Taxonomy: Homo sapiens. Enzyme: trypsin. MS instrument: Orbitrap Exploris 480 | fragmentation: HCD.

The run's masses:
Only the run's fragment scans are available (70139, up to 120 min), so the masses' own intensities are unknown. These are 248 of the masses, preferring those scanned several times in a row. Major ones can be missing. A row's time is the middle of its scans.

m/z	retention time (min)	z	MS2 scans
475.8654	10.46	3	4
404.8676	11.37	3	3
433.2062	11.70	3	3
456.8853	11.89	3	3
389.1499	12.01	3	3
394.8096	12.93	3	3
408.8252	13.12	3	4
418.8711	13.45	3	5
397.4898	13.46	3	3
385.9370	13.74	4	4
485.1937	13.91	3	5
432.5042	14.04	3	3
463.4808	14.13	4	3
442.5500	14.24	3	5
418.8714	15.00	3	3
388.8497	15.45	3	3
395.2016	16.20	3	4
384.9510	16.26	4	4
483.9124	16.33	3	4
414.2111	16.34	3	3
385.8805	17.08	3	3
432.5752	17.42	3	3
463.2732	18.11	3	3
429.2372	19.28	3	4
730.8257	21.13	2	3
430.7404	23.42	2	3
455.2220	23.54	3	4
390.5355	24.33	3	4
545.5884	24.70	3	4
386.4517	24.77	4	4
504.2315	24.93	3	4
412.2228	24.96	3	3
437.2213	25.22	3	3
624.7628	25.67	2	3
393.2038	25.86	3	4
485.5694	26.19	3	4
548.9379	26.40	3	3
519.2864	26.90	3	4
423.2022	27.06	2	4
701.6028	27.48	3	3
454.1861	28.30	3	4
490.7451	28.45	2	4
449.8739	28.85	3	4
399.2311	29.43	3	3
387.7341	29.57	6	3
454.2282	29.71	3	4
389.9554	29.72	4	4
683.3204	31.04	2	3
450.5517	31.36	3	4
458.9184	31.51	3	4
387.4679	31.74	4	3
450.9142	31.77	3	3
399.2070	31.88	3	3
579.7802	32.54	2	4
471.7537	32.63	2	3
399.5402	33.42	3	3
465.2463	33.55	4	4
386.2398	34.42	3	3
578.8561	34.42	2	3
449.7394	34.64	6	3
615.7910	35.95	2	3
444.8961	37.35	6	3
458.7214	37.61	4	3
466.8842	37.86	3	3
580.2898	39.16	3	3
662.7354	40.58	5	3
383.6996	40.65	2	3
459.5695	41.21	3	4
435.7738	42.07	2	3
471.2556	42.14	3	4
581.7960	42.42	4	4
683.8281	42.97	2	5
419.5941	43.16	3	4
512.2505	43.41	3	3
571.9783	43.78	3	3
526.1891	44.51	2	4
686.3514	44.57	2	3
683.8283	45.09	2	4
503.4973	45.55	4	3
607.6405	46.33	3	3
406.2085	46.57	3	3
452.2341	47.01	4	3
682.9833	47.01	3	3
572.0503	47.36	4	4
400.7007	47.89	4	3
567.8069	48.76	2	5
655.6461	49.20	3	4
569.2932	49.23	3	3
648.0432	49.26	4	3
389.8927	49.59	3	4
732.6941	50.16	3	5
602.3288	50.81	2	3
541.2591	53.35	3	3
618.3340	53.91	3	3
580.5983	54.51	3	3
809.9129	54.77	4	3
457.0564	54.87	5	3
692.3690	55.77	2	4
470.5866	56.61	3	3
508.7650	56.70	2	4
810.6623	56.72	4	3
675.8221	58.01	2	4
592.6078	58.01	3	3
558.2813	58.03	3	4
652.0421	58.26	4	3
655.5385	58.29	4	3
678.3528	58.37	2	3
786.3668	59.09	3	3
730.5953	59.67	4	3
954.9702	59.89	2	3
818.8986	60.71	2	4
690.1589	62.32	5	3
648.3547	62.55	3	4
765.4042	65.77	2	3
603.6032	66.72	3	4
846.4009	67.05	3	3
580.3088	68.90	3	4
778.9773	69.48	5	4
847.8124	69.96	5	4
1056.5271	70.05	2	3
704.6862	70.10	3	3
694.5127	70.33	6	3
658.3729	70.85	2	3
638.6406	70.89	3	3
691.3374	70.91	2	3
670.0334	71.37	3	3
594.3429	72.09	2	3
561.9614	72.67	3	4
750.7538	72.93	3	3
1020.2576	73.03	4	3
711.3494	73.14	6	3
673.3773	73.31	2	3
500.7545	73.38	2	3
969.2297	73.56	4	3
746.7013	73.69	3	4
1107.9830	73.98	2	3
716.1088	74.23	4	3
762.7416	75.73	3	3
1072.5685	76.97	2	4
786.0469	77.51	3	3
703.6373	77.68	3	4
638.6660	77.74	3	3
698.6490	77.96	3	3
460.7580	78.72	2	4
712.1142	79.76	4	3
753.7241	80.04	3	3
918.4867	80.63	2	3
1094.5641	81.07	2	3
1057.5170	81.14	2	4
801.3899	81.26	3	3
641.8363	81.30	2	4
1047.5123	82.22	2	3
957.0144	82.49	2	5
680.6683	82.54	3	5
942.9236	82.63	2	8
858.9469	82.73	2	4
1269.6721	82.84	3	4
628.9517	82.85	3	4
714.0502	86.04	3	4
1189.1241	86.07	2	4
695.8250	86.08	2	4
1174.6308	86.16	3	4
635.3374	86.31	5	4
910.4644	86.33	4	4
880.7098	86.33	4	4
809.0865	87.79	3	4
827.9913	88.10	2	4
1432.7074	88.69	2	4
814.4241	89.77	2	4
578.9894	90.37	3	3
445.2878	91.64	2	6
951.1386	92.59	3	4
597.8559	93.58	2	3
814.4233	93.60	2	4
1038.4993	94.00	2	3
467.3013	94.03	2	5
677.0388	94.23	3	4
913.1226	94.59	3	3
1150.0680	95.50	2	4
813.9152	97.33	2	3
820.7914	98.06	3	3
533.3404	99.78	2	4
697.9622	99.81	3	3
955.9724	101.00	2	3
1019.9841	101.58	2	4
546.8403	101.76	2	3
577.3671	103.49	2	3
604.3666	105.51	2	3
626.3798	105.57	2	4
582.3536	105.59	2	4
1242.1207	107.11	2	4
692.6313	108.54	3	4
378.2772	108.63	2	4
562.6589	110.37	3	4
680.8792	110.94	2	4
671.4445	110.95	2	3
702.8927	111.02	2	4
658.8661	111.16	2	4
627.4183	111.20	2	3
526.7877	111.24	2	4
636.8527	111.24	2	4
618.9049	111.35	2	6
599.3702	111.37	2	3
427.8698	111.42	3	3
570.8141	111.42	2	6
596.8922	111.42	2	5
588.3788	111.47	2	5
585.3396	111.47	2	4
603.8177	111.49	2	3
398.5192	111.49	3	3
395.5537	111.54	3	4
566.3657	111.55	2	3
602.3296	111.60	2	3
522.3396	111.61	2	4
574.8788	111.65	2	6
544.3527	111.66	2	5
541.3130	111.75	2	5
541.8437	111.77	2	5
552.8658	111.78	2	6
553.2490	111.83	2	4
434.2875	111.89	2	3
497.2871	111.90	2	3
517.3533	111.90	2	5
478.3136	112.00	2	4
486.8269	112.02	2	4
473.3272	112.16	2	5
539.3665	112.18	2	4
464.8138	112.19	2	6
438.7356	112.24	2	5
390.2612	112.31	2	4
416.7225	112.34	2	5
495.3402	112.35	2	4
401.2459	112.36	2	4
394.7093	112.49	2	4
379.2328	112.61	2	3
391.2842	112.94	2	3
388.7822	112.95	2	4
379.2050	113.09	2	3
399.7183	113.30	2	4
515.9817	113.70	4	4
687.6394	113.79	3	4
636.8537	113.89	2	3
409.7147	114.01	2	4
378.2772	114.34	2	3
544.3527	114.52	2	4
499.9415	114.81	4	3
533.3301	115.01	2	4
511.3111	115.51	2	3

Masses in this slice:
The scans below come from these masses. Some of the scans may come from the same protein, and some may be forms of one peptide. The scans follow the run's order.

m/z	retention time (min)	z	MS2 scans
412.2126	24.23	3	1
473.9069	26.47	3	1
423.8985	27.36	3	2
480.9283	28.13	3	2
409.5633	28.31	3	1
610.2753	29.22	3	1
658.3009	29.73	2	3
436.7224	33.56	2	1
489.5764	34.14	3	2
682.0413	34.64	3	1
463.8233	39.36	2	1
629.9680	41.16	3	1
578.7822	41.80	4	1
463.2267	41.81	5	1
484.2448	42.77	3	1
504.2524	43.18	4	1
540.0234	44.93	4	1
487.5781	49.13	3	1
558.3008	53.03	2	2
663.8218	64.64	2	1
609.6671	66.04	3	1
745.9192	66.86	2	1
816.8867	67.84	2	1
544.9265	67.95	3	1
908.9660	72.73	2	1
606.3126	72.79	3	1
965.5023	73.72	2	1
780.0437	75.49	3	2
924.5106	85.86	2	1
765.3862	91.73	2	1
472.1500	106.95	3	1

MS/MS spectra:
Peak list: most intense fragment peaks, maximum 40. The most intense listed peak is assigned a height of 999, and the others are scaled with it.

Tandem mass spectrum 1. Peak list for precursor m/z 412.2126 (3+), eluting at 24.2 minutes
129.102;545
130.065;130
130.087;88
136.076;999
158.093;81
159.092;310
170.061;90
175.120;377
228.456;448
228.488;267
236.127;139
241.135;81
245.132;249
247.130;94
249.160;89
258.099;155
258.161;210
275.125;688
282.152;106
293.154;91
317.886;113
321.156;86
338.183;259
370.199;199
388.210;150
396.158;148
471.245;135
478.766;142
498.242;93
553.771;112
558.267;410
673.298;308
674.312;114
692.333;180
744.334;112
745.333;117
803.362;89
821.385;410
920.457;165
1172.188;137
Best hit: KWVEEMREK
Reliability: 99%
Alternative assignments: none
Matched peaks:
129.102;545 = y_1-H2O
130.065;130 = y_2-NH3(2+)
130.087;88 = y_1-NH3
136.076;999 = none
158.093;81 = b_2(2+)
159.092;310 = W immonium
170.061;90 = none
175.120;377 = none
228.456;448 = none
228.488;267 = none
236.127;139 = none
241.135;81 = none
245.132;249 = none
247.130;94 = none
249.160;89 = none
258.099;155 = none
258.161;210 = none
275.125;688 = none
282.152;106 = y_4(2+)
293.154;91 = none
317.886;113 = none
321.156;86 = none
338.183;259 = none
370.199;199 = none
388.210;150 = none
396.158;148 = none
471.245;135 = b_7-H2O(2+)
478.766;142 = none
498.242;93 = none
553.771;112 = y_8(2+)
558.267;410 = none
673.298;308 = none
674.312;114 = none
692.333;180 = y_5
744.334;112 = none
745.333;117 = none
803.362;89 = b_6
821.385;410 = y_6
920.457;165 = y_7
1172.188;137 = none

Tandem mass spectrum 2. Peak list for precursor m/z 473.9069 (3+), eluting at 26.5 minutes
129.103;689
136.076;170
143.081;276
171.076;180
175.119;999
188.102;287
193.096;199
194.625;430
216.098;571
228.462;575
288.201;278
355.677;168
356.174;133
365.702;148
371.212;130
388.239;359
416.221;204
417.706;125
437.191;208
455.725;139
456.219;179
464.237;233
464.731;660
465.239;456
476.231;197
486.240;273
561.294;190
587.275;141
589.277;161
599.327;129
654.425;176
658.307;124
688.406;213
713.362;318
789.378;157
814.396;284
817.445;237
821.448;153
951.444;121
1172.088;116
Best hit: AAVPEHGVAPDAER picked at isotope +1
Reliability: 99%
Alternative assignments: none
Matched peaks:
129.103;689 = none
136.076;170 = none
143.081;276 = b_2
171.076;180 = none
175.119;999 = y_1
188.102;287 = y_3(2+)
193.096;199 = none
194.625;430 = none
216.098;571 = none
228.462;575 = none
288.201;278 = none
355.677;168 = none
356.174;133 = none
365.702;148 = none
371.212;130 = none
388.239;359 = none
416.221;204 = none
417.706;125 = none
437.191;208 = none
455.725;139 = none
456.219;179 = none
464.237;233 = none
464.731;660 = none
465.239;456 = b_10(2+)
476.231;197 = y_9(2+)
486.240;273 = none
561.294;190 = none
587.275;141 = y_5
589.277;161 = y_11(2+)
599.327;129 = none
654.425;176 = none
658.307;124 = y_6
688.406;213 = none
713.362;318 = none
789.378;157 = none
814.396;284 = y_8
817.445;237 = none
821.448;153 = none
951.444;121 = y_9
1172.088;116 = none

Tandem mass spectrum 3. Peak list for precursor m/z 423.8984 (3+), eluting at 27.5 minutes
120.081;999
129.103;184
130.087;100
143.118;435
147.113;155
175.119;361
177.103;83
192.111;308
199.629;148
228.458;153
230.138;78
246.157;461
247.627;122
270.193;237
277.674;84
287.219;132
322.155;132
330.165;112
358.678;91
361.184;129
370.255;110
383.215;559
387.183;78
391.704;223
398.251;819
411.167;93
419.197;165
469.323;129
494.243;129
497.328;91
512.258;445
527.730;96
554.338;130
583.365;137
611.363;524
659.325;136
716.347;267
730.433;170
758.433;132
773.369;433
Best hit: RLQVGGFEHAR
Reliability: 99%
Alternative assignments: none
Matched peaks:
120.081;999 = F immonium
129.103;184 = none
130.087;100 = none
143.118;435 = none
147.113;155 = none
175.119;361 = y_1
177.103;83 = none
192.111;308 = y_3(2+)
199.629;148 = b_3(2+)
228.458;153 = none
230.138;78 = none
246.157;461 = y_2
247.627;122 = y_4-H2O(2+)
270.193;237 = b_2
277.674;84 = b_5(2+)
287.219;132 = none
322.155;132 = none
330.165;112 = y_5(2+)
358.678;91 = y_6(2+)
361.184;129 = none
370.255;110 = a_3
383.215;559 = y_3
387.183;78 = none
391.704;223 = none
398.251;819 = b_3
411.167;93 = none
419.197;165 = none
469.323;129 = none
494.243;129 = y_4-H2O
497.328;91 = none
512.258;445 = y_4
527.730;96 = none
554.338;130 = b_5
583.365;137 = a_6
611.363;524 = b_6
659.325;136 = y_5
716.347;267 = y_6
730.433;170 = a_7
758.433;132 = b_7
773.369;433 = y_7

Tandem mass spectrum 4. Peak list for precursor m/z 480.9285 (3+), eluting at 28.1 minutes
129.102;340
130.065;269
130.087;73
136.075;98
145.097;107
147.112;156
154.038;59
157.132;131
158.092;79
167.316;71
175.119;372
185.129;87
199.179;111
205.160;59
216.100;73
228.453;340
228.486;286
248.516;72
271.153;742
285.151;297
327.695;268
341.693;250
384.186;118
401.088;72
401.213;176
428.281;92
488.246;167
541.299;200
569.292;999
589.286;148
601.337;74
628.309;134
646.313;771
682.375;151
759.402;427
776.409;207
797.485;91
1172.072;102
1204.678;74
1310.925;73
Best hit: FRQHLLGTSPER
Reliability: 99%
Alternative assignments: none
Matched peaks:
129.102;340 = none
130.065;269 = none
130.087;73 = none
136.075;98 = none
145.097;107 = none
147.112;156 = none
154.038;59 = none
157.132;131 = none
158.092;79 = y_1-NH3
167.316;71 = none
175.119;372 = y_1
185.129;87 = none
199.179;111 = none
205.160;59 = none
216.100;73 = none
228.453;340 = none
228.486;286 = none
248.516;72 = none
271.153;742 = none
285.151;297 = b_4(2+)
327.695;268 = none
341.693;250 = b_5(2+)
384.186;118 = y_3-NH3
401.088;72 = none
401.213;176 = y_3
428.281;92 = none
488.246;167 = y_4
541.299;200 = a_4
569.292;999 = b_4
589.286;148 = y_5
601.337;74 = none
628.309;134 = y_6-H2O
646.313;771 = y_6
682.375;151 = b_5
759.402;427 = y_7
776.409;207 = none
797.485;91 = none
1172.072;102 = none
1204.678;74 = none
1310.925;73 = none

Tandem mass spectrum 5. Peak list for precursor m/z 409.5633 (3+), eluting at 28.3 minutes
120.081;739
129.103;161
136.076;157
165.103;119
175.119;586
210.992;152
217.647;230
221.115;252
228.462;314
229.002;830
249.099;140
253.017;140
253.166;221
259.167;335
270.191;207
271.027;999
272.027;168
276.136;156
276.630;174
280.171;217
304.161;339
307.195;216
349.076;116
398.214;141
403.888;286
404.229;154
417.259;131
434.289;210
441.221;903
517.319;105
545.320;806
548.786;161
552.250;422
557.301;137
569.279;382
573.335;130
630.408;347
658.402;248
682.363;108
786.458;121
Best hit: IRFQLQHER
Reliability: 99%
Alternative assignments: none
Matched peaks:
120.081;739 = F immonium
129.103;161 = none
136.076;157 = none
165.103;119 = none
175.119;586 = y_1
210.992;152 = none
217.647;230 = none
221.115;252 = y_3(2+)
228.462;314 = none
229.002;830 = none
249.099;140 = none
253.017;140 = none
253.166;221 = b_2-NH3
259.167;335 = none
270.191;207 = b_2
271.027;999 = none
272.027;168 = none
276.136;156 = y_4-H2O(2+)
276.630;174 = y_4-NH3(2+)
280.171;217 = none
304.161;339 = y_2
307.195;216 = none
349.076;116 = none
398.214;141 = none
403.888;286 = precursor-NH3(3+)
404.229;154 = none
417.259;131 = b_3
434.289;210 = none
441.221;903 = y_3
517.319;105 = none
545.320;806 = b_4
548.786;161 = y_8-NH3(2+)
552.250;422 = y_4-NH3
557.301;137 = y_8(2+)
569.279;382 = y_4
573.335;130 = none
630.408;347 = a_5
658.402;248 = b_5
682.363;108 = y_5
786.458;121 = b_6

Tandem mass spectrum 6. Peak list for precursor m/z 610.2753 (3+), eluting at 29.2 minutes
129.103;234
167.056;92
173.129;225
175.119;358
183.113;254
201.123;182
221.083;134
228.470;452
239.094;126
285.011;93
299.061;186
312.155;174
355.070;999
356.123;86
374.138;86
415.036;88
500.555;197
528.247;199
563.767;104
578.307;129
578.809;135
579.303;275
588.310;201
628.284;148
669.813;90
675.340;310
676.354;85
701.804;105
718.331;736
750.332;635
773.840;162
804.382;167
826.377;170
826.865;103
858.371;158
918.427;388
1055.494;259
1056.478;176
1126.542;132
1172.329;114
Best hit: ISEPM[Oxidation]EAHNEGSNLER
Reliability: 98%
Alternative assignments: none
Matched peaks:
129.103;234 = none
167.056;92 = none
173.129;225 = a_2
175.119;358 = y_1
183.113;254 = b_2-H2O
201.123;182 = b_2
221.083;134 = none
228.470;452 = none
239.094;126 = none
285.011;93 = none
299.061;186 = none
312.155;174 = b_3-H2O
355.070;999 = none
356.123;86 = none
374.138;86 = int(EPM[Oxidation])
415.036;88 = none
500.555;197 = y_13(3+)
528.247;199 = y_9(2+)
563.767;104 = y_10(2+)
578.307;129 = none
578.809;135 = none
579.303;275 = none
588.310;201 = none
628.284;148 = y_11(2+)
669.813;90 = none
675.340;310 = y_6
676.354;85 = none
701.804;105 = y_12(2+)
718.331;736 = y_13-CH4SO(2+)
750.332;635 = y_13(2+)
773.840;162 = none
804.382;167 = y_7
826.377;170 = none
826.865;103 = none
858.371;158 = y_15(2+)
918.427;388 = y_8
1055.494;259 = y_9
1056.478;176 = none
1126.542;132 = none
1172.329;114 = none

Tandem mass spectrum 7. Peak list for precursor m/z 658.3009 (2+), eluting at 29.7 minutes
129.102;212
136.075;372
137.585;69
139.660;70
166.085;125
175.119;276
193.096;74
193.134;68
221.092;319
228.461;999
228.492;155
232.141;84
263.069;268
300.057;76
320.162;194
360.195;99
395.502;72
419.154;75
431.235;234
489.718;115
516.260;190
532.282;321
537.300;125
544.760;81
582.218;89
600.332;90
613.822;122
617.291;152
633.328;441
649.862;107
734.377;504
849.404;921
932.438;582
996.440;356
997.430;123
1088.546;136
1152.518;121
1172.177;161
Best hit: YGVM[Oxidation]DTTTAQGR
Reliability: 99%
Alternative assignments: none
Matched peaks:
129.102;212 = none
136.075;372 = Y immonium
137.585;69 = none
139.660;70 = none
166.085;125 = none
175.119;276 = y_1
193.096;74 = a_2
193.134;68 = none
221.092;319 = b_2
228.461;999 = none
228.492;155 = none
232.141;84 = y_2
263.069;268 = int(M[Oxidation]D)
300.057;76 = none
320.162;194 = b_3
360.195;99 = y_3
395.502;72 = none
419.154;75 = none
431.235;234 = y_4
489.718;115 = y_9-H2O(2+)
516.260;190 = none
532.282;321 = y_5
537.300;125 = none
544.760;81 = none
582.218;89 = b_5
600.332;90 = none
613.822;122 = none
617.291;152 = none
633.328;441 = y_6
649.862;107 = none
734.377;504 = y_7
849.404;921 = y_8
932.438;582 = y_9-CH4SO
996.440;356 = y_9
997.430;123 = none
1088.546;136 = none
1152.518;121 = y_11
1172.177;161 = none

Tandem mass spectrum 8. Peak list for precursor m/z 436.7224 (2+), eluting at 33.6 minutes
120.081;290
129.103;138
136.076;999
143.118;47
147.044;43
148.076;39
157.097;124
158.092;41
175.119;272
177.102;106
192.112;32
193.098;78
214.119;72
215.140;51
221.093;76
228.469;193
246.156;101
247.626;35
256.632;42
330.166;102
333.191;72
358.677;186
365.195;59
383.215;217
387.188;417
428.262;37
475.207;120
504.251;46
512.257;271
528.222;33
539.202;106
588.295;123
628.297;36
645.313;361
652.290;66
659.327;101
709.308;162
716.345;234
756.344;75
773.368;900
Compared with scan 3, the neutral mass is about 397.24 Da lighter. Recurring here: that scan's y_2, y_3, y_4, y_5, y_5(2+), y_6, y_6(2+) and y_7. Shifted by that mass: scan 3's b_5 to 157.097 (b_2 here), b_6 to 214.119 (b_3 here).
Best hit: VGGFEHAR
Reliability: 99%
Alternative assignments: none
Matched peaks:
120.081;290 = F immonium
129.103;138 = a_2
136.076;999 = none
143.118;47 = none
147.044;43 = none
148.076;39 = none
157.097;124 = b_2
158.092;41 = y_1-NH3
175.119;272 = y_1
177.102;106 = none
192.112;32 = none
193.098;78 = none
214.119;72 = b_3
215.140;51 = none
221.093;76 = none
228.469;193 = none
246.156;101 = y_2
247.626;35 = y_4-H2O(2+)
256.632;42 = y_4(2+)
330.166;102 = y_5(2+)
333.191;72 = none
358.677;186 = y_6(2+)
365.195;59 = none
383.215;217 = y_3
387.188;417 = y_7(2+)
428.262;37 = none
475.207;120 = none
504.251;46 = none
512.257;271 = y_4
528.222;33 = none
539.202;106 = none
588.295;123 = none
628.297;36 = none
645.313;361 = none
652.290;66 = none
659.327;101 = y_5
709.308;162 = none
716.345;234 = y_6
756.344;75 = y_7-NH3
773.368;900 = y_7

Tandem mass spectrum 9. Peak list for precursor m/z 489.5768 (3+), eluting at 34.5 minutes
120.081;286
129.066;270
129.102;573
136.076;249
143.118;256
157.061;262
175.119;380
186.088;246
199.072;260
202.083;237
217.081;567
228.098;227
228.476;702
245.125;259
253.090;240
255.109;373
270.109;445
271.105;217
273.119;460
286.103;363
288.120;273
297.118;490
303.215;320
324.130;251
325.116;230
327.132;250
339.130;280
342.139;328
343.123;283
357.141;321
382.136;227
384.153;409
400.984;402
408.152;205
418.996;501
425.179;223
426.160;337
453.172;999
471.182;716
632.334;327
Best hit: GTIM[Oxidation]DTTVDVDKR
Reliability: 90%
Alternative assignments: none
Matched peaks:
120.081;286 = none
129.066;270 = none
129.102;573 = none
136.076;249 = none
143.118;256 = none
157.061;262 = none
175.119;380 = y_1
186.088;246 = none
199.072;260 = none
202.083;237 = none
217.081;567 = none
228.098;227 = none
228.476;702 = none
245.125;259 = none
253.090;240 = none
255.109;373 = none
270.109;445 = none
271.105;217 = none
273.119;460 = none
286.103;363 = none
288.120;273 = none
297.118;490 = none
303.215;320 = y_2
324.130;251 = none
325.116;230 = none
327.132;250 = none
339.130;280 = none
342.139;328 = none
343.123;283 = none
357.141;321 = none
382.136;227 = none
384.153;409 = none
400.984;402 = none
408.152;205 = none
418.996;501 = none
425.179;223 = none
426.160;337 = none
453.172;999 = none
471.182;716 = none
632.334;327 = y_5

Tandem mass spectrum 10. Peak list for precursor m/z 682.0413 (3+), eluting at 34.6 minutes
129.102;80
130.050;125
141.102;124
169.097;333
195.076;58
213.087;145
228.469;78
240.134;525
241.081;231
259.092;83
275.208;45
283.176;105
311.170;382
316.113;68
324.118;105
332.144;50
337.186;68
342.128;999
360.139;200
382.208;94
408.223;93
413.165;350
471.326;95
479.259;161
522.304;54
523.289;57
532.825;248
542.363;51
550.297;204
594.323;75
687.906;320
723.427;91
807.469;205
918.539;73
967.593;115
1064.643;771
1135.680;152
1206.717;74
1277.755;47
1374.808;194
Best hit: [Acetyl]-SETAPAAPAAAPPAEKAPVKK
Reliability: 99%
Alternative assignments: none
Matched peaks:
129.102;80 = y_1-H2O
130.050;125 = b_1
141.102;124 = int(AP-CO)
169.097;333 = int(AP)
195.076;58 = none
213.087;145 = none
228.469;78 = none
240.134;525 = int(APA)
241.081;231 = b_2-H2O
259.092;83 = b_2
275.208;45 = y_2
283.176;105 = none
311.170;382 = int(APAA)
316.113;68 = none
324.118;105 = none
332.144;50 = a_3
337.186;68 = int(PAAP)
342.128;999 = b_3-H2O
360.139;200 = b_3
382.208;94 = none
408.223;93 = int(PAAPA)
413.165;350 = b_4-H2O
471.326;95 = y_4
479.259;161 = int(PAAPAA)
522.304;54 = none
523.289;57 = int(PPAEK)
532.825;248 = y_10(2+)
542.363;51 = y_5
550.297;204 = none
594.323;75 = int(PPAEKA)
687.906;320 = y_14(2+)
723.427;91 = y_15(2+)
807.469;205 = y_17(2+)
918.539;73 = none
967.593;115 = y_9
1064.643;771 = y_10
1135.680;152 = y_11
1206.717;74 = y_12
1277.755;47 = y_13
1374.808;194 = y_14

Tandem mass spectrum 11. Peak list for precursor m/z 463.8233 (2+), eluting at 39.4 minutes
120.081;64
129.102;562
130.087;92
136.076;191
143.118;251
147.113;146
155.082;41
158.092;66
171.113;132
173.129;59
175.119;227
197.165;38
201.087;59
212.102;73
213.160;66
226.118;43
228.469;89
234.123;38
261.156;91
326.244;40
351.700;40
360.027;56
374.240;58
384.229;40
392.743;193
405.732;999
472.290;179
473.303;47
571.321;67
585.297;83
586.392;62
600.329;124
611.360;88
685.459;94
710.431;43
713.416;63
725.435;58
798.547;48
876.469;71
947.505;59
Best hit: KLVLVLNK
Reliability: 90%
Alternative assignments: none
Matched peaks:
120.081;64 = none
129.102;562 = y_1-H2O
130.087;92 = y_1-NH3
136.076;191 = none
143.118;251 = none
147.113;146 = y_1
155.082;41 = none
158.092;66 = none
171.113;132 = none
173.129;59 = none
175.119;227 = none
197.165;38 = none
201.087;59 = none
212.102;73 = none
213.160;66 = none
226.118;43 = none
228.469;89 = none
234.123;38 = none
261.156;91 = y_2
326.244;40 = none
351.700;40 = none
360.027;56 = none
374.240;58 = y_3
384.229;40 = none
392.743;193 = none
405.732;999 = none
472.290;179 = none
473.303;47 = y_4
571.321;67 = none
585.297;83 = none
586.392;62 = y_5
600.329;124 = none
611.360;88 = none
685.459;94 = y_6
710.431;43 = none
713.416;63 = none
725.435;58 = none
798.547;48 = y_7
876.469;71 = none
947.505;59 = none

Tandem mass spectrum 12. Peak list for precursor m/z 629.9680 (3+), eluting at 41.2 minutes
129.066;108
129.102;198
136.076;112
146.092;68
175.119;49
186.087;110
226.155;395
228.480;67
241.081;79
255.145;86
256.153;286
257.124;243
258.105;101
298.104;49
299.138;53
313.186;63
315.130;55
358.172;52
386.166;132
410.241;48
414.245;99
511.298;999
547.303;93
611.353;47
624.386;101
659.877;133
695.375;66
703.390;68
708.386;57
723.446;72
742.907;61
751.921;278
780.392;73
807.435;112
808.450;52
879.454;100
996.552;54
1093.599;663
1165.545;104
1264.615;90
Best hit: MPTKEDEEEDEPVVIK
Reliability: 60%
Alternative assignments: none
Matched peaks:
129.066;108 = none
129.102;198 = y_1-H2O
136.076;112 = none
146.092;68 = none
175.119;49 = none
186.087;110 = none
226.155;395 = none
228.480;67 = none
241.081;79 = none
255.145;86 = none
256.153;286 = none
257.124;243 = none
258.105;101 = none
298.104;49 = none
299.138;53 = none
313.186;63 = none
315.130;55 = none
358.172;52 = none
386.166;132 = none
410.241;48 = none
414.245;99 = none
511.298;999 = none
547.303;93 = none
611.353;47 = none
624.386;101 = none
659.877;133 = none
695.375;66 = none
703.390;68 = none
708.386;57 = none
723.446;72 = none
742.907;61 = none
751.921;278 = none
780.392;73 = none
807.435;112 = none
808.450;52 = none
879.454;100 = none
996.552;54 = none
1093.599;663 = none
1165.545;104 = none
1264.615;90 = none
Probably mixed in: AGQEPSPKPGTDVIPAAPR, charge 3, m/z 630.00; its peaks: b_2 129.066, y_1 175.119, b_3 257.124, b_4 386.166, y_4 414.245, y_5 511.298, y_6 624.386, y_10 996.552, y_11 1093.599, b_12 1165.545, b_13 1264.615

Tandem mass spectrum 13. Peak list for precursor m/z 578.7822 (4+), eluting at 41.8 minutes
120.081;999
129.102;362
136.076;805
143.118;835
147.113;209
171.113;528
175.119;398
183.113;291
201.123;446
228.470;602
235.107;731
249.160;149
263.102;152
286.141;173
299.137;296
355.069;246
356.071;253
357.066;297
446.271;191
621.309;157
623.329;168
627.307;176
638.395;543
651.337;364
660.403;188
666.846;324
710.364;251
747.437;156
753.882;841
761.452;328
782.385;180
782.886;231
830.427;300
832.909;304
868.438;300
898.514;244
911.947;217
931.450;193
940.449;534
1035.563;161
Best hit: VADFGSATFDHEHHTTIVATR
Reliability: 99%
Alternative assignments: none
Matched peaks:
120.081;999 = F immonium
129.102;362 = none
136.076;805 = none
143.118;835 = a_2
147.113;209 = none
171.113;528 = b_2
175.119;398 = y_1
183.113;291 = none
201.123;446 = none
228.470;602 = none
235.107;731 = int(DF-CO)
249.160;149 = none
263.102;152 = int(DF)
286.141;173 = b_3
299.137;296 = none
355.069;246 = none
356.071;253 = none
357.066;297 = none
446.271;191 = y_4
621.309;157 = none
623.329;168 = none
627.307;176 = y_17(3+)
638.395;543 = none
651.337;364 = y_11(2+)
660.403;188 = y_6
666.846;324 = none
710.364;251 = none
747.437;156 = none
753.882;841 = none
761.452;328 = y_7
782.385;180 = y_13(2+)
782.886;231 = y_13(2+)+i
830.427;300 = none
832.909;304 = y_14(2+)
868.438;300 = y_15(2+)
898.514;244 = y_8
911.947;217 = y_16(2+)
931.450;193 = y_17-H2O(2+)
940.449;534 = y_17(2+)
1035.563;161 = y_9

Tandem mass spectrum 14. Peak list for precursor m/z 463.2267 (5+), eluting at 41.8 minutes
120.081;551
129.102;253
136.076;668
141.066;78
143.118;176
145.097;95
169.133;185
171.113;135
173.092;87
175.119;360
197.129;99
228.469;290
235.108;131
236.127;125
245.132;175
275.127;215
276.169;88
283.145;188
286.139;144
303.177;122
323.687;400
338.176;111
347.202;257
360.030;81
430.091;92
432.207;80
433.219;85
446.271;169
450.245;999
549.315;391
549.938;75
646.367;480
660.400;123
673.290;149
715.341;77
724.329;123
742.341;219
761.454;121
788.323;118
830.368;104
The same neutral mass as scan 13, in a different charge state and at about the same time. The peaks in common include that scan's b_2, b_3, y_1, y_4, y_6 and y_7.
Best hit: VADFGSATFDHEHHTTIVATR
Reliability: 90%
Alternative assignments: none
Matched peaks:
120.081;551 = F immonium
129.102;253 = none
136.076;668 = none
141.066;78 = none
143.118;176 = a_2
145.097;95 = none
169.133;185 = none
171.113;135 = b_2
173.092;87 = none
175.119;360 = y_1
197.129;99 = none
228.469;290 = none
235.108;131 = none
236.127;125 = none
245.132;175 = none
275.127;215 = none
276.169;88 = y_2
283.145;188 = none
286.139;144 = b_3
303.177;122 = none
323.687;400 = none
338.176;111 = none
347.202;257 = y_3
360.030;81 = none
430.091;92 = none
432.207;80 = none
433.219;85 = none
446.271;169 = y_4
450.245;999 = none
549.315;391 = none
549.938;75 = none
646.367;480 = none
660.400;123 = y_6
673.290;149 = none
715.341;77 = none
724.329;123 = none
742.341;219 = none
761.454;121 = y_7
788.323;118 = none
830.368;104 = none
Probably mixed in: YFKDTSPVFQR, charge 3, m/z 463.24; its peaks: y_2 303.177, y_3 450.245, y_4 549.315, y_5 646.367, b_6 742.341

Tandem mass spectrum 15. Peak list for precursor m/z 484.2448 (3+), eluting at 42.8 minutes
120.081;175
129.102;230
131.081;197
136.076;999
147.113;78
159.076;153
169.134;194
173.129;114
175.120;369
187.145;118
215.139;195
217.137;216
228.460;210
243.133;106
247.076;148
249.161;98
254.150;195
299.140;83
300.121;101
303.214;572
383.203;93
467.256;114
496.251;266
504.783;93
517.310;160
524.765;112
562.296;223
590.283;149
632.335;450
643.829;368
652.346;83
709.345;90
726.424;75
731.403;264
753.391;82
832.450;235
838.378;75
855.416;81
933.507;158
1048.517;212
Relative to scan 9, the neutral mass is about 16.00 Da lighter. The peaks in common include scan 9's y_1, y_2 and y_5.
Best hit: GTIMDTTVDVDKR
Reliability: 99%
Alternative assignments: none
Matched peaks:
120.081;175 = none
129.102;230 = none
131.081;197 = a_2
136.076;999 = none
147.113;78 = none
159.076;153 = b_2
169.134;194 = none
173.129;114 = none
175.120;369 = y_1
187.145;118 = int(TI-CO)
215.139;195 = int(TI)
217.137;216 = none
228.460;210 = none
243.133;106 = none
247.076;148 = int(MD)
249.161;98 = none
254.150;195 = b_3-H2O
299.140;83 = none
300.121;101 = none
303.214;572 = y_2
383.203;93 = none
467.256;114 = y_8(2+)
496.251;266 = none
504.783;93 = none
517.310;160 = y_4
524.765;112 = y_9(2+)
562.296;223 = none
590.283;149 = y_10(2+)
632.335;450 = y_5
643.829;368 = none
652.346;83 = none
709.345;90 = none
726.424;75 = none
731.403;264 = y_6
753.391;82 = none
832.450;235 = y_7
838.378;75 = none
855.416;81 = none
933.507;158 = y_8
1048.517;212 = y_9

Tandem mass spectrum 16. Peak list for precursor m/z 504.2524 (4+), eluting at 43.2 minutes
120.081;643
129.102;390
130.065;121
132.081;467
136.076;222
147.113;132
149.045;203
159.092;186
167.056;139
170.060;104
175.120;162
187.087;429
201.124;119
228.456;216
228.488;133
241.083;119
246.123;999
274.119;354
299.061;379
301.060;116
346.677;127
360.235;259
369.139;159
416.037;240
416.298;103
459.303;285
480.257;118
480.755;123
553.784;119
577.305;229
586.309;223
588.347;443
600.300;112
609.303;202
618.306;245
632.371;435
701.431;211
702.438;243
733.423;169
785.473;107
Best hit: NQEEYKEVNFTSELRK
Reliability: 90%
Alternative assignments: none
Matched peaks:
120.081;643 = F immonium
129.102;390 = y_1-H2O
130.065;121 = none
132.081;467 = none
136.076;222 = Y immonium
147.113;132 = y_1
149.045;203 = none
159.092;186 = none
167.056;139 = none
170.060;104 = none
175.120;162 = none
187.087;429 = none
201.124;119 = none
228.456;216 = none
228.488;133 = none
241.083;119 = none
246.123;999 = none
274.119;354 = none
299.061;379 = none
301.060;116 = none
346.677;127 = none
360.235;259 = none
369.139;159 = none
416.037;240 = none
416.298;103 = y_3
459.303;285 = none
480.257;118 = none
480.755;123 = none
553.784;119 = none
577.305;229 = none
586.309;223 = none
588.347;443 = none
600.300;112 = none
609.303;202 = none
618.306;245 = none
632.371;435 = y_5
701.431;211 = none
702.438;243 = none
733.423;169 = y_6
785.473;107 = none
Probably mixed in: SWEEQM[Oxidation]IEVGRK, charge 3, m/z 503.24; its peaks: b_2 274.119, y_3 360.235, y_4 459.303, y_5 588.347, y_6 701.431

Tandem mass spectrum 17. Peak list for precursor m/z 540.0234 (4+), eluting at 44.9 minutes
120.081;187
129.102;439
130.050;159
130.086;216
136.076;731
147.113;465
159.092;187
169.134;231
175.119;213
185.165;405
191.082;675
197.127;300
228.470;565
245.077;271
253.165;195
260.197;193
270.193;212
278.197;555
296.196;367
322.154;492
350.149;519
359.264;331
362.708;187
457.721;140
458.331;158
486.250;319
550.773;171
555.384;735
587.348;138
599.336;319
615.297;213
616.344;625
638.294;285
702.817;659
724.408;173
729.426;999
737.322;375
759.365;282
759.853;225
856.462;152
Best hit: IRMPTKEDEEEDEPVVIK
Reliability: 99%
Alternative assignments: none
Matched peaks:
120.081;187 = none
129.102;439 = y_1-H2O
130.050;159 = none
130.086;216 = y_1-NH3
136.076;731 = none
147.113;465 = y_1
159.092;187 = none
169.134;231 = none
175.119;213 = none
185.165;405 = none
191.082;675 = none
197.127;300 = none
228.470;565 = none
245.077;271 = none
253.165;195 = b_2-NH3
260.197;193 = y_2
270.193;212 = b_2
278.197;555 = y_5(2+)
296.196;367 = int(PVV)
322.154;492 = none
350.149;519 = none
359.264;331 = y_3
362.708;187 = none
457.721;140 = none
458.331;158 = y_4
486.250;319 = b_8(2+)
550.773;171 = b_9(2+)
555.384;735 = y_5
587.348;138 = none
599.336;319 = b_5
615.297;213 = b_10(2+)
616.344;625 = none
638.294;285 = none
702.817;659 = none
724.408;173 = none
729.426;999 = none
737.322;375 = b_12(2+)
759.365;282 = none
759.853;225 = none
856.462;152 = b_7

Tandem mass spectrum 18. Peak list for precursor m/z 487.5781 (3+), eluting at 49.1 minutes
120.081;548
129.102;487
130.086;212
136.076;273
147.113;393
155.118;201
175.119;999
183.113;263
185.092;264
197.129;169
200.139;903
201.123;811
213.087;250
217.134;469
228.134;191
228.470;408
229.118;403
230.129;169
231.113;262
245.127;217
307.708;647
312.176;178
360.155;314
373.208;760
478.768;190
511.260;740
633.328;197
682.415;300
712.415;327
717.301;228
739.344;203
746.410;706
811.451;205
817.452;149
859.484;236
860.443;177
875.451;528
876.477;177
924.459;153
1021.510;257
Best hit: NLPDPGKAQDFMK
Reliability: 90%
Alternative assignments: none
Matched peaks:
120.081;548 = F immonium
129.102;487 = y_1-H2O
130.086;212 = y_1-NH3
136.076;273 = none
147.113;393 = y_1
155.118;201 = none
175.119;999 = none
183.113;263 = none
185.092;264 = none
197.129;169 = none
200.139;903 = a_2
201.123;811 = none
213.087;250 = none
217.134;469 = none
228.134;191 = b_2
228.470;408 = none
229.118;403 = none
230.129;169 = none
231.113;262 = none
245.127;217 = none
307.708;647 = none
312.176;178 = none
360.155;314 = none
373.208;760 = none
478.768;190 = none
511.260;740 = y_9(2+)
633.328;197 = none
682.415;300 = none
712.415;327 = none
717.301;228 = none
739.344;203 = y_6
746.410;706 = none
811.451;205 = none
817.452;149 = none
859.484;236 = none
860.443;177 = none
875.451;528 = none
876.477;177 = none
924.459;153 = y_8
1021.510;257 = y_9

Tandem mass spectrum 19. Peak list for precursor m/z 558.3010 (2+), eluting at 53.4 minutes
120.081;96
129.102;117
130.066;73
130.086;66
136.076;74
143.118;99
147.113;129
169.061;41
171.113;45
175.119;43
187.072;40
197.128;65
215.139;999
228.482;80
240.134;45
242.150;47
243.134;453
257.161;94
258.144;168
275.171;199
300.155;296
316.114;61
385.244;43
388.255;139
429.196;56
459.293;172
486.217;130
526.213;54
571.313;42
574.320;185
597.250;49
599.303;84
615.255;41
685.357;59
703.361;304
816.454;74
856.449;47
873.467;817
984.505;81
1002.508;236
Best hit: LEGLEDALQK
Reliability: 99%
Alternative assignments: none
Matched peaks:
120.081;96 = none
129.102;117 = y_1-H2O
130.066;73 = none
130.086;66 = y_1-NH3
136.076;74 = none
143.118;99 = int(GL-CO)
147.113;129 = y_1
169.061;41 = int(EG-H2O)
171.113;45 = int(GL)
175.119;43 = none
187.072;40 = int(EG)
197.128;65 = none
215.139;999 = a_2
228.482;80 = none
240.134;45 = none
242.150;47 = int(LQ)
243.134;453 = b_2
257.161;94 = y_2-H2O
258.144;168 = y_2-NH3
275.171;199 = y_2
300.155;296 = b_3
316.114;61 = int(EDA)
385.244;43 = none
388.255;139 = y_3
429.196;56 = int(EGLE)
459.293;172 = y_4
486.217;130 = none
526.213;54 = none
571.313;42 = none
574.320;185 = y_5
597.250;49 = none
599.303;84 = none
615.255;41 = none
685.357;59 = y_6-H2O
703.361;304 = y_6
816.454;74 = y_7
856.449;47 = y_8-NH3
873.467;817 = y_8
984.505;81 = y_9-H2O
1002.508;236 = y_9

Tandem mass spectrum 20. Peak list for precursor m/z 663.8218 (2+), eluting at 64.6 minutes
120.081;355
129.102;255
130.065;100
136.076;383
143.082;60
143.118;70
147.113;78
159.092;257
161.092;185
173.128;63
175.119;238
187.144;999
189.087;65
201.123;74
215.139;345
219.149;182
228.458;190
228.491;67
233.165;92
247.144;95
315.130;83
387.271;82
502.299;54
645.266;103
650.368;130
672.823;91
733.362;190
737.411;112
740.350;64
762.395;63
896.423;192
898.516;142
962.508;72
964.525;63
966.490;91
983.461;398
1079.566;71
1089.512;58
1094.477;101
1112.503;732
Best hit: TIESYCQDVLR
Reliability: 99%
Alternative assignments: none
Matched peaks:
120.081;355 = none
129.102;255 = none
130.065;100 = none
136.076;383 = Y immonium
143.082;60 = none
143.118;70 = none
147.113;78 = none
159.092;257 = none
161.092;185 = none
173.128;63 = none
175.119;238 = y_1
187.144;999 = a_2
189.087;65 = none
201.123;74 = none
215.139;345 = b_2
219.149;182 = none
228.458;190 = none
228.491;67 = none
233.165;92 = none
247.144;95 = none
315.130;83 = none
387.271;82 = y_3
502.299;54 = y_4
645.266;103 = none
650.368;130 = none
672.823;91 = none
733.362;190 = y_6
737.411;112 = none
740.350;64 = none
762.395;63 = none
896.423;192 = y_7
898.516;142 = none
962.508;72 = none
964.525;63 = none
966.490;91 = none
983.461;398 = y_8
1079.566;71 = none
1089.512;58 = none
1094.477;101 = none
1112.503;732 = y_9

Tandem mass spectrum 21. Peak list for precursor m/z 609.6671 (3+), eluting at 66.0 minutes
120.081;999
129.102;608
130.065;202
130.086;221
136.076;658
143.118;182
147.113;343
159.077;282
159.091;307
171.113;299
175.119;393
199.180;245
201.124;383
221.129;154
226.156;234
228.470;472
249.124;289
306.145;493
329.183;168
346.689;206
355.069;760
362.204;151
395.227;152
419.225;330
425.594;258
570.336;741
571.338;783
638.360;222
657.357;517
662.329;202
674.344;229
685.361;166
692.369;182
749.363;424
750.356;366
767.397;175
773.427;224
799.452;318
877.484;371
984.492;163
Best hit: LGNPKQPTNPFLEMIK
Reliability: 90%
Alternative assignments: none
Matched peaks:
120.081;999 = F immonium
129.102;608 = y_1-H2O
130.065;202 = none
130.086;221 = y_1-NH3
136.076;658 = none
143.118;182 = a_2
147.113;343 = y_1
159.077;282 = none
159.091;307 = none
171.113;299 = b_2
175.119;393 = none
199.180;245 = none
201.124;383 = none
221.129;154 = none
226.156;234 = none
228.470;472 = none
249.124;289 = none
306.145;493 = none
329.183;168 = none
346.689;206 = none
355.069;760 = none
362.204;151 = none
395.227;152 = none
419.225;330 = none
425.594;258 = none
570.336;741 = none
571.338;783 = none
638.360;222 = b_6
657.357;517 = none
662.329;202 = none
674.344;229 = none
685.361;166 = none
692.369;182 = none
749.363;424 = none
750.356;366 = none
767.397;175 = none
773.427;224 = none
799.452;318 = none
877.484;371 = y_7
984.492;163 = none

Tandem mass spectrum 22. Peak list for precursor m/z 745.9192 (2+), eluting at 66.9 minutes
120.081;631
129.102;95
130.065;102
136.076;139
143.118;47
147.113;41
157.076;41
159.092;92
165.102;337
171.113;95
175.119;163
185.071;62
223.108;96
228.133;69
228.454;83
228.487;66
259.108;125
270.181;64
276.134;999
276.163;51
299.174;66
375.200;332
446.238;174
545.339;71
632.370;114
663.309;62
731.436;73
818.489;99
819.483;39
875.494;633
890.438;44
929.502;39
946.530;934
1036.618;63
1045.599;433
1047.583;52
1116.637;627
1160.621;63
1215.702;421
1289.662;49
Best hit: FQVAVAGSVSGLVTR
Reliability: 99%
Alternative assignments: none
Matched peaks:
120.081;631 = F immonium
129.102;95 = none
130.065;102 = none
136.076;139 = none
143.118;47 = int(VA-CO)
147.113;41 = none
157.076;41 = none
159.092;92 = none
165.102;337 = none
171.113;95 = int(VA)
175.119;163 = y_1
185.071;62 = none
223.108;96 = none
228.133;69 = int(QV)
228.454;83 = none
228.487;66 = none
259.108;125 = b_2-NH3
270.181;64 = int(VAV)
276.134;999 = b_2
276.163;51 = y_2
299.174;66 = none
375.200;332 = b_3
446.238;174 = b_4
545.339;71 = y_5
632.370;114 = y_6
663.309;62 = none
731.436;73 = y_7
818.489;99 = none
819.483;39 = none
875.494;633 = y_9
890.438;44 = none
929.502;39 = y_10-NH3
946.530;934 = y_10
1036.618;63 = none
1045.599;433 = y_11
1047.583;52 = none
1116.637;627 = y_12
1160.621;63 = none
1215.702;421 = y_13
1289.662;49 = none

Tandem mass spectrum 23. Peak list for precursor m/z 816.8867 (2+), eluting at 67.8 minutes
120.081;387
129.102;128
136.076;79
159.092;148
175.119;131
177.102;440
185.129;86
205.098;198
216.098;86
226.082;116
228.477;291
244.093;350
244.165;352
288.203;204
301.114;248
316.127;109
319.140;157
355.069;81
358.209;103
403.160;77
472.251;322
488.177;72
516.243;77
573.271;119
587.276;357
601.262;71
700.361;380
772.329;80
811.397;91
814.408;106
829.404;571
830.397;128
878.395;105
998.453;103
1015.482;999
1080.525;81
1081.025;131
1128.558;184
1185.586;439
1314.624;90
Best hit: GFNEGLWEIDNNPK
Reliability: 99%
Alternative assignments: none
Matched peaks:
120.081;387 = F immonium
129.102;128 = y_1-H2O
136.076;79 = none
159.092;148 = W immonium
175.119;131 = none
177.102;440 = a_2
185.129;86 = none
205.098;198 = b_2
216.098;86 = int(NE-CO)
226.082;116 = int(NE-H2O)
228.477;291 = none
244.093;350 = int(NE)
244.165;352 = y_2
288.203;204 = none
301.114;248 = int(NEG)
316.127;109 = int(WE)
319.140;157 = b_3
355.069;81 = none
358.209;103 = y_3
403.160;77 = none
472.251;322 = y_4
488.177;72 = b_5-NH3
516.243;77 = none
573.271;119 = none
587.276;357 = y_5
601.262;71 = b_6-NH3
700.361;380 = y_6
772.329;80 = none
811.397;91 = y_7-H2O
814.408;106 = none
829.404;571 = y_7
830.397;128 = none
878.395;105 = none
998.453;103 = y_8-NH3
1015.482;999 = y_8
1080.525;81 = none
1081.025;131 = none
1128.558;184 = y_9
1185.586;439 = y_10
1314.624;90 = y_11

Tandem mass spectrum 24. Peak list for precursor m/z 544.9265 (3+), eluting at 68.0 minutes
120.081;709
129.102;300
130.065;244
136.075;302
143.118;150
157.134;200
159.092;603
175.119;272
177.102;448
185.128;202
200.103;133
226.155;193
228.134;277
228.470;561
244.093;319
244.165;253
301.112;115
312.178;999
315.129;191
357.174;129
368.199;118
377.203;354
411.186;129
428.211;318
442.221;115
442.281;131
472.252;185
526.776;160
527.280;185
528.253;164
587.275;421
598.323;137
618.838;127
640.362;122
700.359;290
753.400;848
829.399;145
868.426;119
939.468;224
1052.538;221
The same neutral mass as scan 23, in a different charge state and at about the same time. The peaks in common include that scan's y_2, y_4, y_5, y_6 and y_7.
Best hit: GFNEGLWEIDNNPK
Reliability: 90%
Alternative assignments: none
Matched peaks:
120.081;709 = F immonium
129.102;300 = y_1-H2O
130.065;244 = none
136.075;302 = none
143.118;150 = none
157.134;200 = none
159.092;603 = W immonium
175.119;272 = none
177.102;448 = a_2
185.128;202 = none
200.103;133 = none
226.155;193 = y_2-H2O
228.134;277 = none
228.470;561 = none
244.093;319 = none
244.165;253 = y_2
301.112;115 = int(NEG)
312.178;999 = none
315.129;191 = none
357.174;129 = none
368.199;118 = none
377.203;354 = none
411.186;129 = none
428.211;318 = none
442.221;115 = none
442.281;131 = none
472.252;185 = y_4
526.776;160 = none
527.280;185 = none
528.253;164 = none
587.275;421 = y_5
598.323;137 = none
618.838;127 = none
640.362;122 = none
700.359;290 = y_6
753.400;848 = none
829.399;145 = y_7
868.426;119 = none
939.468;224 = none
1052.538;221 = none
Probably mixed in: INEAIVAVQAIIADPKTDHR, charge 4, m/z 544.30; its peaks: y_1 175.119, b_2 228.134, y_2 312.178, b_3 357.174, b_4 428.211, y_4 528.253, b_6 640.362, y_6 753.400, y_7 868.426, y_9 1052.538

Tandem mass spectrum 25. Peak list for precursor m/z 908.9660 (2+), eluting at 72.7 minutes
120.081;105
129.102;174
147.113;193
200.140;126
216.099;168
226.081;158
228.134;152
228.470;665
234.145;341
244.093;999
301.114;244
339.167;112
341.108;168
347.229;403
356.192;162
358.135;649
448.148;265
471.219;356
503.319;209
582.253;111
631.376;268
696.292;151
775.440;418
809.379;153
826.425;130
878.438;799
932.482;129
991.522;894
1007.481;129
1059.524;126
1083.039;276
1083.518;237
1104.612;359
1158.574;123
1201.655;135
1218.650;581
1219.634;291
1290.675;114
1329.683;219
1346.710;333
Best hit: NENLQNLLCGSGAGVISK
Reliability: 99%
Alternative assignments: none
Matched peaks:
120.081;105 = none
129.102;174 = y_1-H2O
147.113;193 = y_1
200.140;126 = int(NL-CO)
216.099;168 = a_2
226.081;158 = b_2-H2O
228.134;152 = int(NL)
228.470;665 = none
234.145;341 = y_2
244.093;999 = b_2
301.114;244 = none
339.167;112 = none
341.108;168 = b_3-NH3
347.229;403 = y_3
356.192;162 = int(NLQ)
358.135;649 = b_3
448.148;265 = none
471.219;356 = b_4
503.319;209 = y_5
582.253;111 = b_5-NH3
631.376;268 = y_7
696.292;151 = b_6-NH3
775.440;418 = none
809.379;153 = b_7-NH3
826.425;130 = none
878.438;799 = y_10
932.482;129 = none
991.522;894 = y_11
1007.481;129 = none
1059.524;126 = none
1083.039;276 = none
1083.518;237 = none
1104.612;359 = y_12
1158.574;123 = none
1201.655;135 = none
1218.650;581 = y_13
1219.634;291 = none
1290.675;114 = none
1329.683;219 = y_14-NH3
1346.710;333 = y_14
Probably mixed in: DGQM[Oxidation]LPGEDEPLHALVTANTMENVK, charge 3, m/z 909.10; its peaks: b_3 301.114, b_4 448.148, y_9 1007.481, y_11 1219.634, y_12 1290.675

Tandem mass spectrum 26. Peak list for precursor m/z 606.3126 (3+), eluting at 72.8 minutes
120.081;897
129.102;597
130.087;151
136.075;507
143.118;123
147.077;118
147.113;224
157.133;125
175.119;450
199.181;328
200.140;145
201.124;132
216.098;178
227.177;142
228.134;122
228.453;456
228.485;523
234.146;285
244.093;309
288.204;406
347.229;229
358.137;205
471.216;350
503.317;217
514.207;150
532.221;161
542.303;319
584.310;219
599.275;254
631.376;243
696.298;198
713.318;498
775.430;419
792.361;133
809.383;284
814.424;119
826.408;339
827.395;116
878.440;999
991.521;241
The same neutral mass as scan 25, at another charge and at about the same time. Shared peaks include scan 25's b_4, y_1, y_2, y_3, y_5, y_7, y_10 and y_11.
Best hit: NENLQNLLCGSGAGVISK
Reliability: 99%
Alternative assignments: none
Matched peaks:
120.081;897 = none
129.102;597 = y_1-H2O
130.087;151 = y_1-NH3
136.075;507 = none
143.118;123 = none
147.077;118 = none
147.113;224 = y_1
157.133;125 = none
175.119;450 = none
199.181;328 = int(LL-CO)
200.140;145 = int(NL-CO)
201.124;132 = int(IS)
216.098;178 = a_2
227.177;142 = int(LL)
228.134;122 = int(NL)
228.453;456 = none
228.485;523 = none
234.146;285 = y_2
244.093;309 = b_2
288.204;406 = none
347.229;229 = y_3
358.137;205 = b_3
471.216;350 = b_4
503.317;217 = y_5
514.207;150 = none
532.221;161 = none
542.303;319 = none
584.310;219 = none
599.275;254 = b_5
631.376;243 = y_7
696.298;198 = b_6-NH3
713.318;498 = b_6
775.430;419 = y_9
792.361;133 = none
809.383;284 = b_7-NH3
814.424;119 = none
826.408;339 = b_7
827.395;116 = none
878.440;999 = y_10
991.521;241 = y_11

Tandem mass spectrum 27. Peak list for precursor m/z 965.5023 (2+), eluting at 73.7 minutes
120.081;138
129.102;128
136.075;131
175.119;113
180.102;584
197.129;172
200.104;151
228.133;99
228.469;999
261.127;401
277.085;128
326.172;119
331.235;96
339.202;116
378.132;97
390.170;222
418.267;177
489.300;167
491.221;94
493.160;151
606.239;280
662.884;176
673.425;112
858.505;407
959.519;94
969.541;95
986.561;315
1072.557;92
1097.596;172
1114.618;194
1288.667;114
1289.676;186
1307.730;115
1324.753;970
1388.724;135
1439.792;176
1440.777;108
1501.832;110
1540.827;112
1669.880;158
Best hit: IM[Oxidation]ETDPLQQGQALASALK
Reliability: 99%
Alternative assignments: none
Matched peaks:
120.081;138 = none
129.102;128 = y_1-H2O
136.075;131 = none
175.119;113 = none
180.102;584 = none
197.129;172 = b_2-CH4SO
200.104;151 = int(QA)
228.133;99 = none
228.469;999 = none
261.127;401 = b_2
277.085;128 = int(M[Oxidation]E)
326.172;119 = b_3-CH4SO
331.235;96 = y_3
339.202;116 = int(PLQ)
378.132;97 = int(M[Oxidation]ET)
390.170;222 = b_3
418.267;177 = y_4
489.300;167 = y_5
491.221;94 = b_4
493.160;151 = int(M[Oxidation]ETD)
606.239;280 = b_5
662.884;176 = y_13(2+)
673.425;112 = y_7
858.505;407 = y_9
959.519;94 = none
969.541;95 = y_10-NH3
986.561;315 = y_10
1072.557;92 = none
1097.596;172 = y_11-NH3
1114.618;194 = y_11
1288.667;114 = none
1289.676;186 = none
1307.730;115 = y_13-NH3
1324.753;970 = y_13
1388.724;135 = none
1439.792;176 = y_14
1440.777;108 = none
1501.832;110 = none
1540.827;112 = y_15
1669.880;158 = y_16

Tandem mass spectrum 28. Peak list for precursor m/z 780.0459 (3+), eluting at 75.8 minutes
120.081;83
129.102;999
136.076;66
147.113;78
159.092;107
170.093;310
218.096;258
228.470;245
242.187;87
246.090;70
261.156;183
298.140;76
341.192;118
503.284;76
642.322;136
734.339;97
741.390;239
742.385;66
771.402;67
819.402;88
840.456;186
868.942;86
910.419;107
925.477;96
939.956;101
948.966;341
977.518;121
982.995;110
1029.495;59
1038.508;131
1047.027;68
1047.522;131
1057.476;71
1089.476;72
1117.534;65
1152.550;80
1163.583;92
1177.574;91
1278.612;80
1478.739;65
Best hit: NMQDLVEDLKNKYEDEINK
Reliability: 99%
Alternative assignments: none
Matched peaks:
120.081;83 = none
129.102;999 = y_1-H2O
136.076;66 = Y immonium
147.113;78 = y_1
159.092;107 = none
170.093;310 = none
218.096;258 = a_2
228.470;245 = none
242.187;87 = none
246.090;70 = b_2
261.156;183 = y_2
298.140;76 = none
341.192;118 = none
503.284;76 = y_4
642.322;136 = none
734.339;97 = none
741.390;239 = none
742.385;66 = none
771.402;67 = none
819.402;88 = y_13(2+)
840.456;186 = none
868.942;86 = y_14(2+)
910.419;107 = y_7
925.477;96 = y_15(2+)
939.956;101 = none
948.966;341 = none
977.518;121 = none
982.995;110 = y_16(2+)
1029.495;59 = none
1038.508;131 = y_8
1047.027;68 = y_17(2+)
1047.522;131 = y_17(2+)+i
1057.476;71 = none
1089.476;72 = none
1117.534;65 = none
1152.550;80 = y_9
1163.583;92 = none
1177.574;91 = none
1278.612;80 = none
1478.739;65 = none

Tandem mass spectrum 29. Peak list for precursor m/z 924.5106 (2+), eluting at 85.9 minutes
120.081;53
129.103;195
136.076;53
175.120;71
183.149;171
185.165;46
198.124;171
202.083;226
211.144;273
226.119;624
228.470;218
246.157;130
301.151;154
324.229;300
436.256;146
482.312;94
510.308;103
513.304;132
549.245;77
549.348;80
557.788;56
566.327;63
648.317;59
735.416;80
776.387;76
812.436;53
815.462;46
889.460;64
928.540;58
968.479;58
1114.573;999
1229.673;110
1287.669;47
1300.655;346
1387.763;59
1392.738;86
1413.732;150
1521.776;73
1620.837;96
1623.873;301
Best hit: KVVEYSDVILEVLDAR
Reliability: 99%
Alternative assignments: none
Matched peaks:
120.081;53 = none
129.103;195 = none
136.076;53 = Y immonium
175.120;71 = y_1
183.149;171 = none
185.165;46 = none
198.124;171 = none
202.083;226 = none
211.144;273 = b_2-NH3
226.119;624 = none
228.470;218 = none
246.157;130 = y_2
301.151;154 = none
324.229;300 = none
436.256;146 = none
482.312;94 = none
510.308;103 = none
513.304;132 = none
549.245;77 = none
549.348;80 = none
557.788;56 = none
566.327;63 = none
648.317;59 = none
735.416;80 = b_13-H2O(2+)
776.387;76 = none
812.436;53 = none
815.462;46 = y_7
889.460;64 = none
928.540;58 = y_8
968.479;58 = none
1114.573;999 = none
1229.673;110 = y_11
1287.669;47 = none
1300.655;346 = none
1387.763;59 = none
1392.738;86 = y_12
1413.732;150 = none
1521.776;73 = y_13
1620.837;96 = y_14
1623.873;301 = none

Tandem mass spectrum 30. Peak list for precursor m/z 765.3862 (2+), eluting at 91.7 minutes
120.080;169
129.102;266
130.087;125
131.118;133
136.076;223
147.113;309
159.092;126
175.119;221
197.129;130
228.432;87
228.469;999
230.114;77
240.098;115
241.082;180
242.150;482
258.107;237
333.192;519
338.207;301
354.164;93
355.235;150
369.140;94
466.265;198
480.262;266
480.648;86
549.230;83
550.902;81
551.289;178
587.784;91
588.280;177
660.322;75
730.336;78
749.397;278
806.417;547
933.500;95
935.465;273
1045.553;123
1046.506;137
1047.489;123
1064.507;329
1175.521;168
Best hit: [Gln->pyro-Glu]-QILQEEGPTAFWK
Reliability: 99%
Alternative assignments: none
Matched peaks:
120.080;169 = F immonium
129.102;266 = y_1-H2O
130.087;125 = y_1-NH3
131.118;133 = none
136.076;223 = none
147.113;309 = y_1
159.092;126 = W immonium
175.119;221 = none
197.129;130 = a_2
228.432;87 = none
228.469;999 = none
230.114;77 = int(QE-CO)
240.098;115 = int(QE-H2O)
241.082;180 = none
242.150;482 = int(LQ)
258.107;237 = int(QE)
333.192;519 = y_2
338.207;301 = b_3
354.164;93 = none
355.235;150 = int(ILQ)
369.140;94 = none
466.265;198 = b_4
480.262;266 = y_3
480.648;86 = none
549.230;83 = none
550.902;81 = none
551.289;178 = y_4
587.784;91 = y_10-H2O(2+)
588.280;177 = y_10-NH3(2+)
660.322;75 = none
730.336;78 = none
749.397;278 = y_6
806.417;547 = y_7
933.500;95 = none
935.465;273 = y_8
1045.553;123 = none
1046.506;137 = y_9-H2O
1047.489;123 = y_9-NH3
1064.507;329 = y_9
1175.521;168 = y_10-NH3

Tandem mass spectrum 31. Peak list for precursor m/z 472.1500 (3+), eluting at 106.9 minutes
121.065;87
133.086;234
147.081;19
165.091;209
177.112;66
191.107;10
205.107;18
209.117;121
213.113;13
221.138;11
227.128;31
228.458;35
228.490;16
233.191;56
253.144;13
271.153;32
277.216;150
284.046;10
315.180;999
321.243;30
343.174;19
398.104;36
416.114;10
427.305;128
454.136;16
Best hit: not identified

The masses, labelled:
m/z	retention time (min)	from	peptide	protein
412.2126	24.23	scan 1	KWVEEMREK	GNL3L
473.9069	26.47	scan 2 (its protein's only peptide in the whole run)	AAVPEHGVAPDAER picked at isotope +1	KLF9 (rests on one peptide)
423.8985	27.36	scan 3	RLQVGGFEHAR	SLC25A19
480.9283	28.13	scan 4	FRQHLLGTSPER	THEM6
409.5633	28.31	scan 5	IRFQLQHER	SLC25A19
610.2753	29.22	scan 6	ISEPM[Oxidation]EAHNEGSNLER	ZSCAN26
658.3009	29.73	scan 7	YGVM[Oxidation]DTTTAQGR	DHRS7B
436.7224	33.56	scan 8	VGGFEHAR	SLC25A19
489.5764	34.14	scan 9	GTIM[Oxidation]DTTVDVDKR	DHRS7B
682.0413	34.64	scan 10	[Acetyl]-SETAPAAPAAAPPAEKAPVKK	H1-2
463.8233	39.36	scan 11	KLVLVLNK	GNL3L
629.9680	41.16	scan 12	MPTKEDEEEDEPVVIK (uncertain)	TPX2, if the peptide is right
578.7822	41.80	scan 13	VADFGSATFDHEHHTTIVATR	CLK3
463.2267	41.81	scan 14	VADFGSATFDHEHHTTIVATR	CLK3
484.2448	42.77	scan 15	GTIMDTTVDVDKR	DHRS7B
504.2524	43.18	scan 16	NQEEYKEVNFTSELRK	TPX2
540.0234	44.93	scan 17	IRMPTKEDEEEDEPVVIK	TPX2
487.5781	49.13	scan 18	NLPDPGKAQDFMK	PDS5B
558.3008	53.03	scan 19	LEGLEDALQK	KRT6C (or a close relative), a contaminant
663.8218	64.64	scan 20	TIESYCQDVLR	GNL3L
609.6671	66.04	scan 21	LGNPKQPTNPFLEMIK	PDS5B
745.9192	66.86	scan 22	FQVAVAGSVSGLVTR	SLC25A19
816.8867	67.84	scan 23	GFNEGLWEIDNNPK	PSIP1
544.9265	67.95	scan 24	GFNEGLWEIDNNPK	PSIP1
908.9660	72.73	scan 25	NENLQNLLCGSGAGVISK	SLC25A19
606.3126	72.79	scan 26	NENLQNLLCGSGAGVISK	SLC25A19
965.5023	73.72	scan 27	IM[Oxidation]ETDPLQQGQALASALK	GNL3L
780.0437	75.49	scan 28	NMQDLVEDLKNKYEDEINK	KRT6C (or a close relative), a contaminant
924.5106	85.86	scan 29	KVVEYSDVILEVLDAR	GNL3L
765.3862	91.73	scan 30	[Gln->pyro-Glu]-QILQEEGPTAFWK	SLC25A19
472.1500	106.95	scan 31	unknown	-

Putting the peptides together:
- Scans 1, 11, 20, 27 and 29: 5 peptides of Guanine nucleotide-binding protein-like 3-like protein (GNL3L, Q9NVN8). These scans cover residues 62-70, 84-94, 130-145, 167-174 and 529-546 of its 582 residues.
- Scans 3, 5, 8, 22, 25, 26 and 30: 6 peptides of Mitochondrial thiamine pyrophosphate carrier (SLC25A19, Q9HC21). These scans cover residues 16-30, 41-49, 68-80, 214-231 and 243-253 of its 320 residues.
- Scans 7, 9 and 15: 2 peptides of Dehydrogenase/reductase SDR family member 7B (DHRS7B, Q6IAN0). These scans cover residues 149-161 and 256-267 of its 325 residues.
- Scans 16 and 17: 2 peptides of Targeting protein for Xklp2 (TPX2, Q9ULW0). These scans cover residues 274-289 and 495-512 of its 747 residues. Scan 12 may belong here too.
- Scans 18 and 21: 2 peptides of Sister chromatid cohesion protein PDS5 homolog B (PDS5B, Q9NTI5). These scans cover residues 535-547 and 587-602 of its 1447 residues.
- Scans 19 and 28: 2 peptides of Keratin, type II cytoskeletal 6C (KRT6C, P48668), a common contaminant. These scans cover residues 241-259 and 427-436 of its 564 residues. Each could also come from a close relative.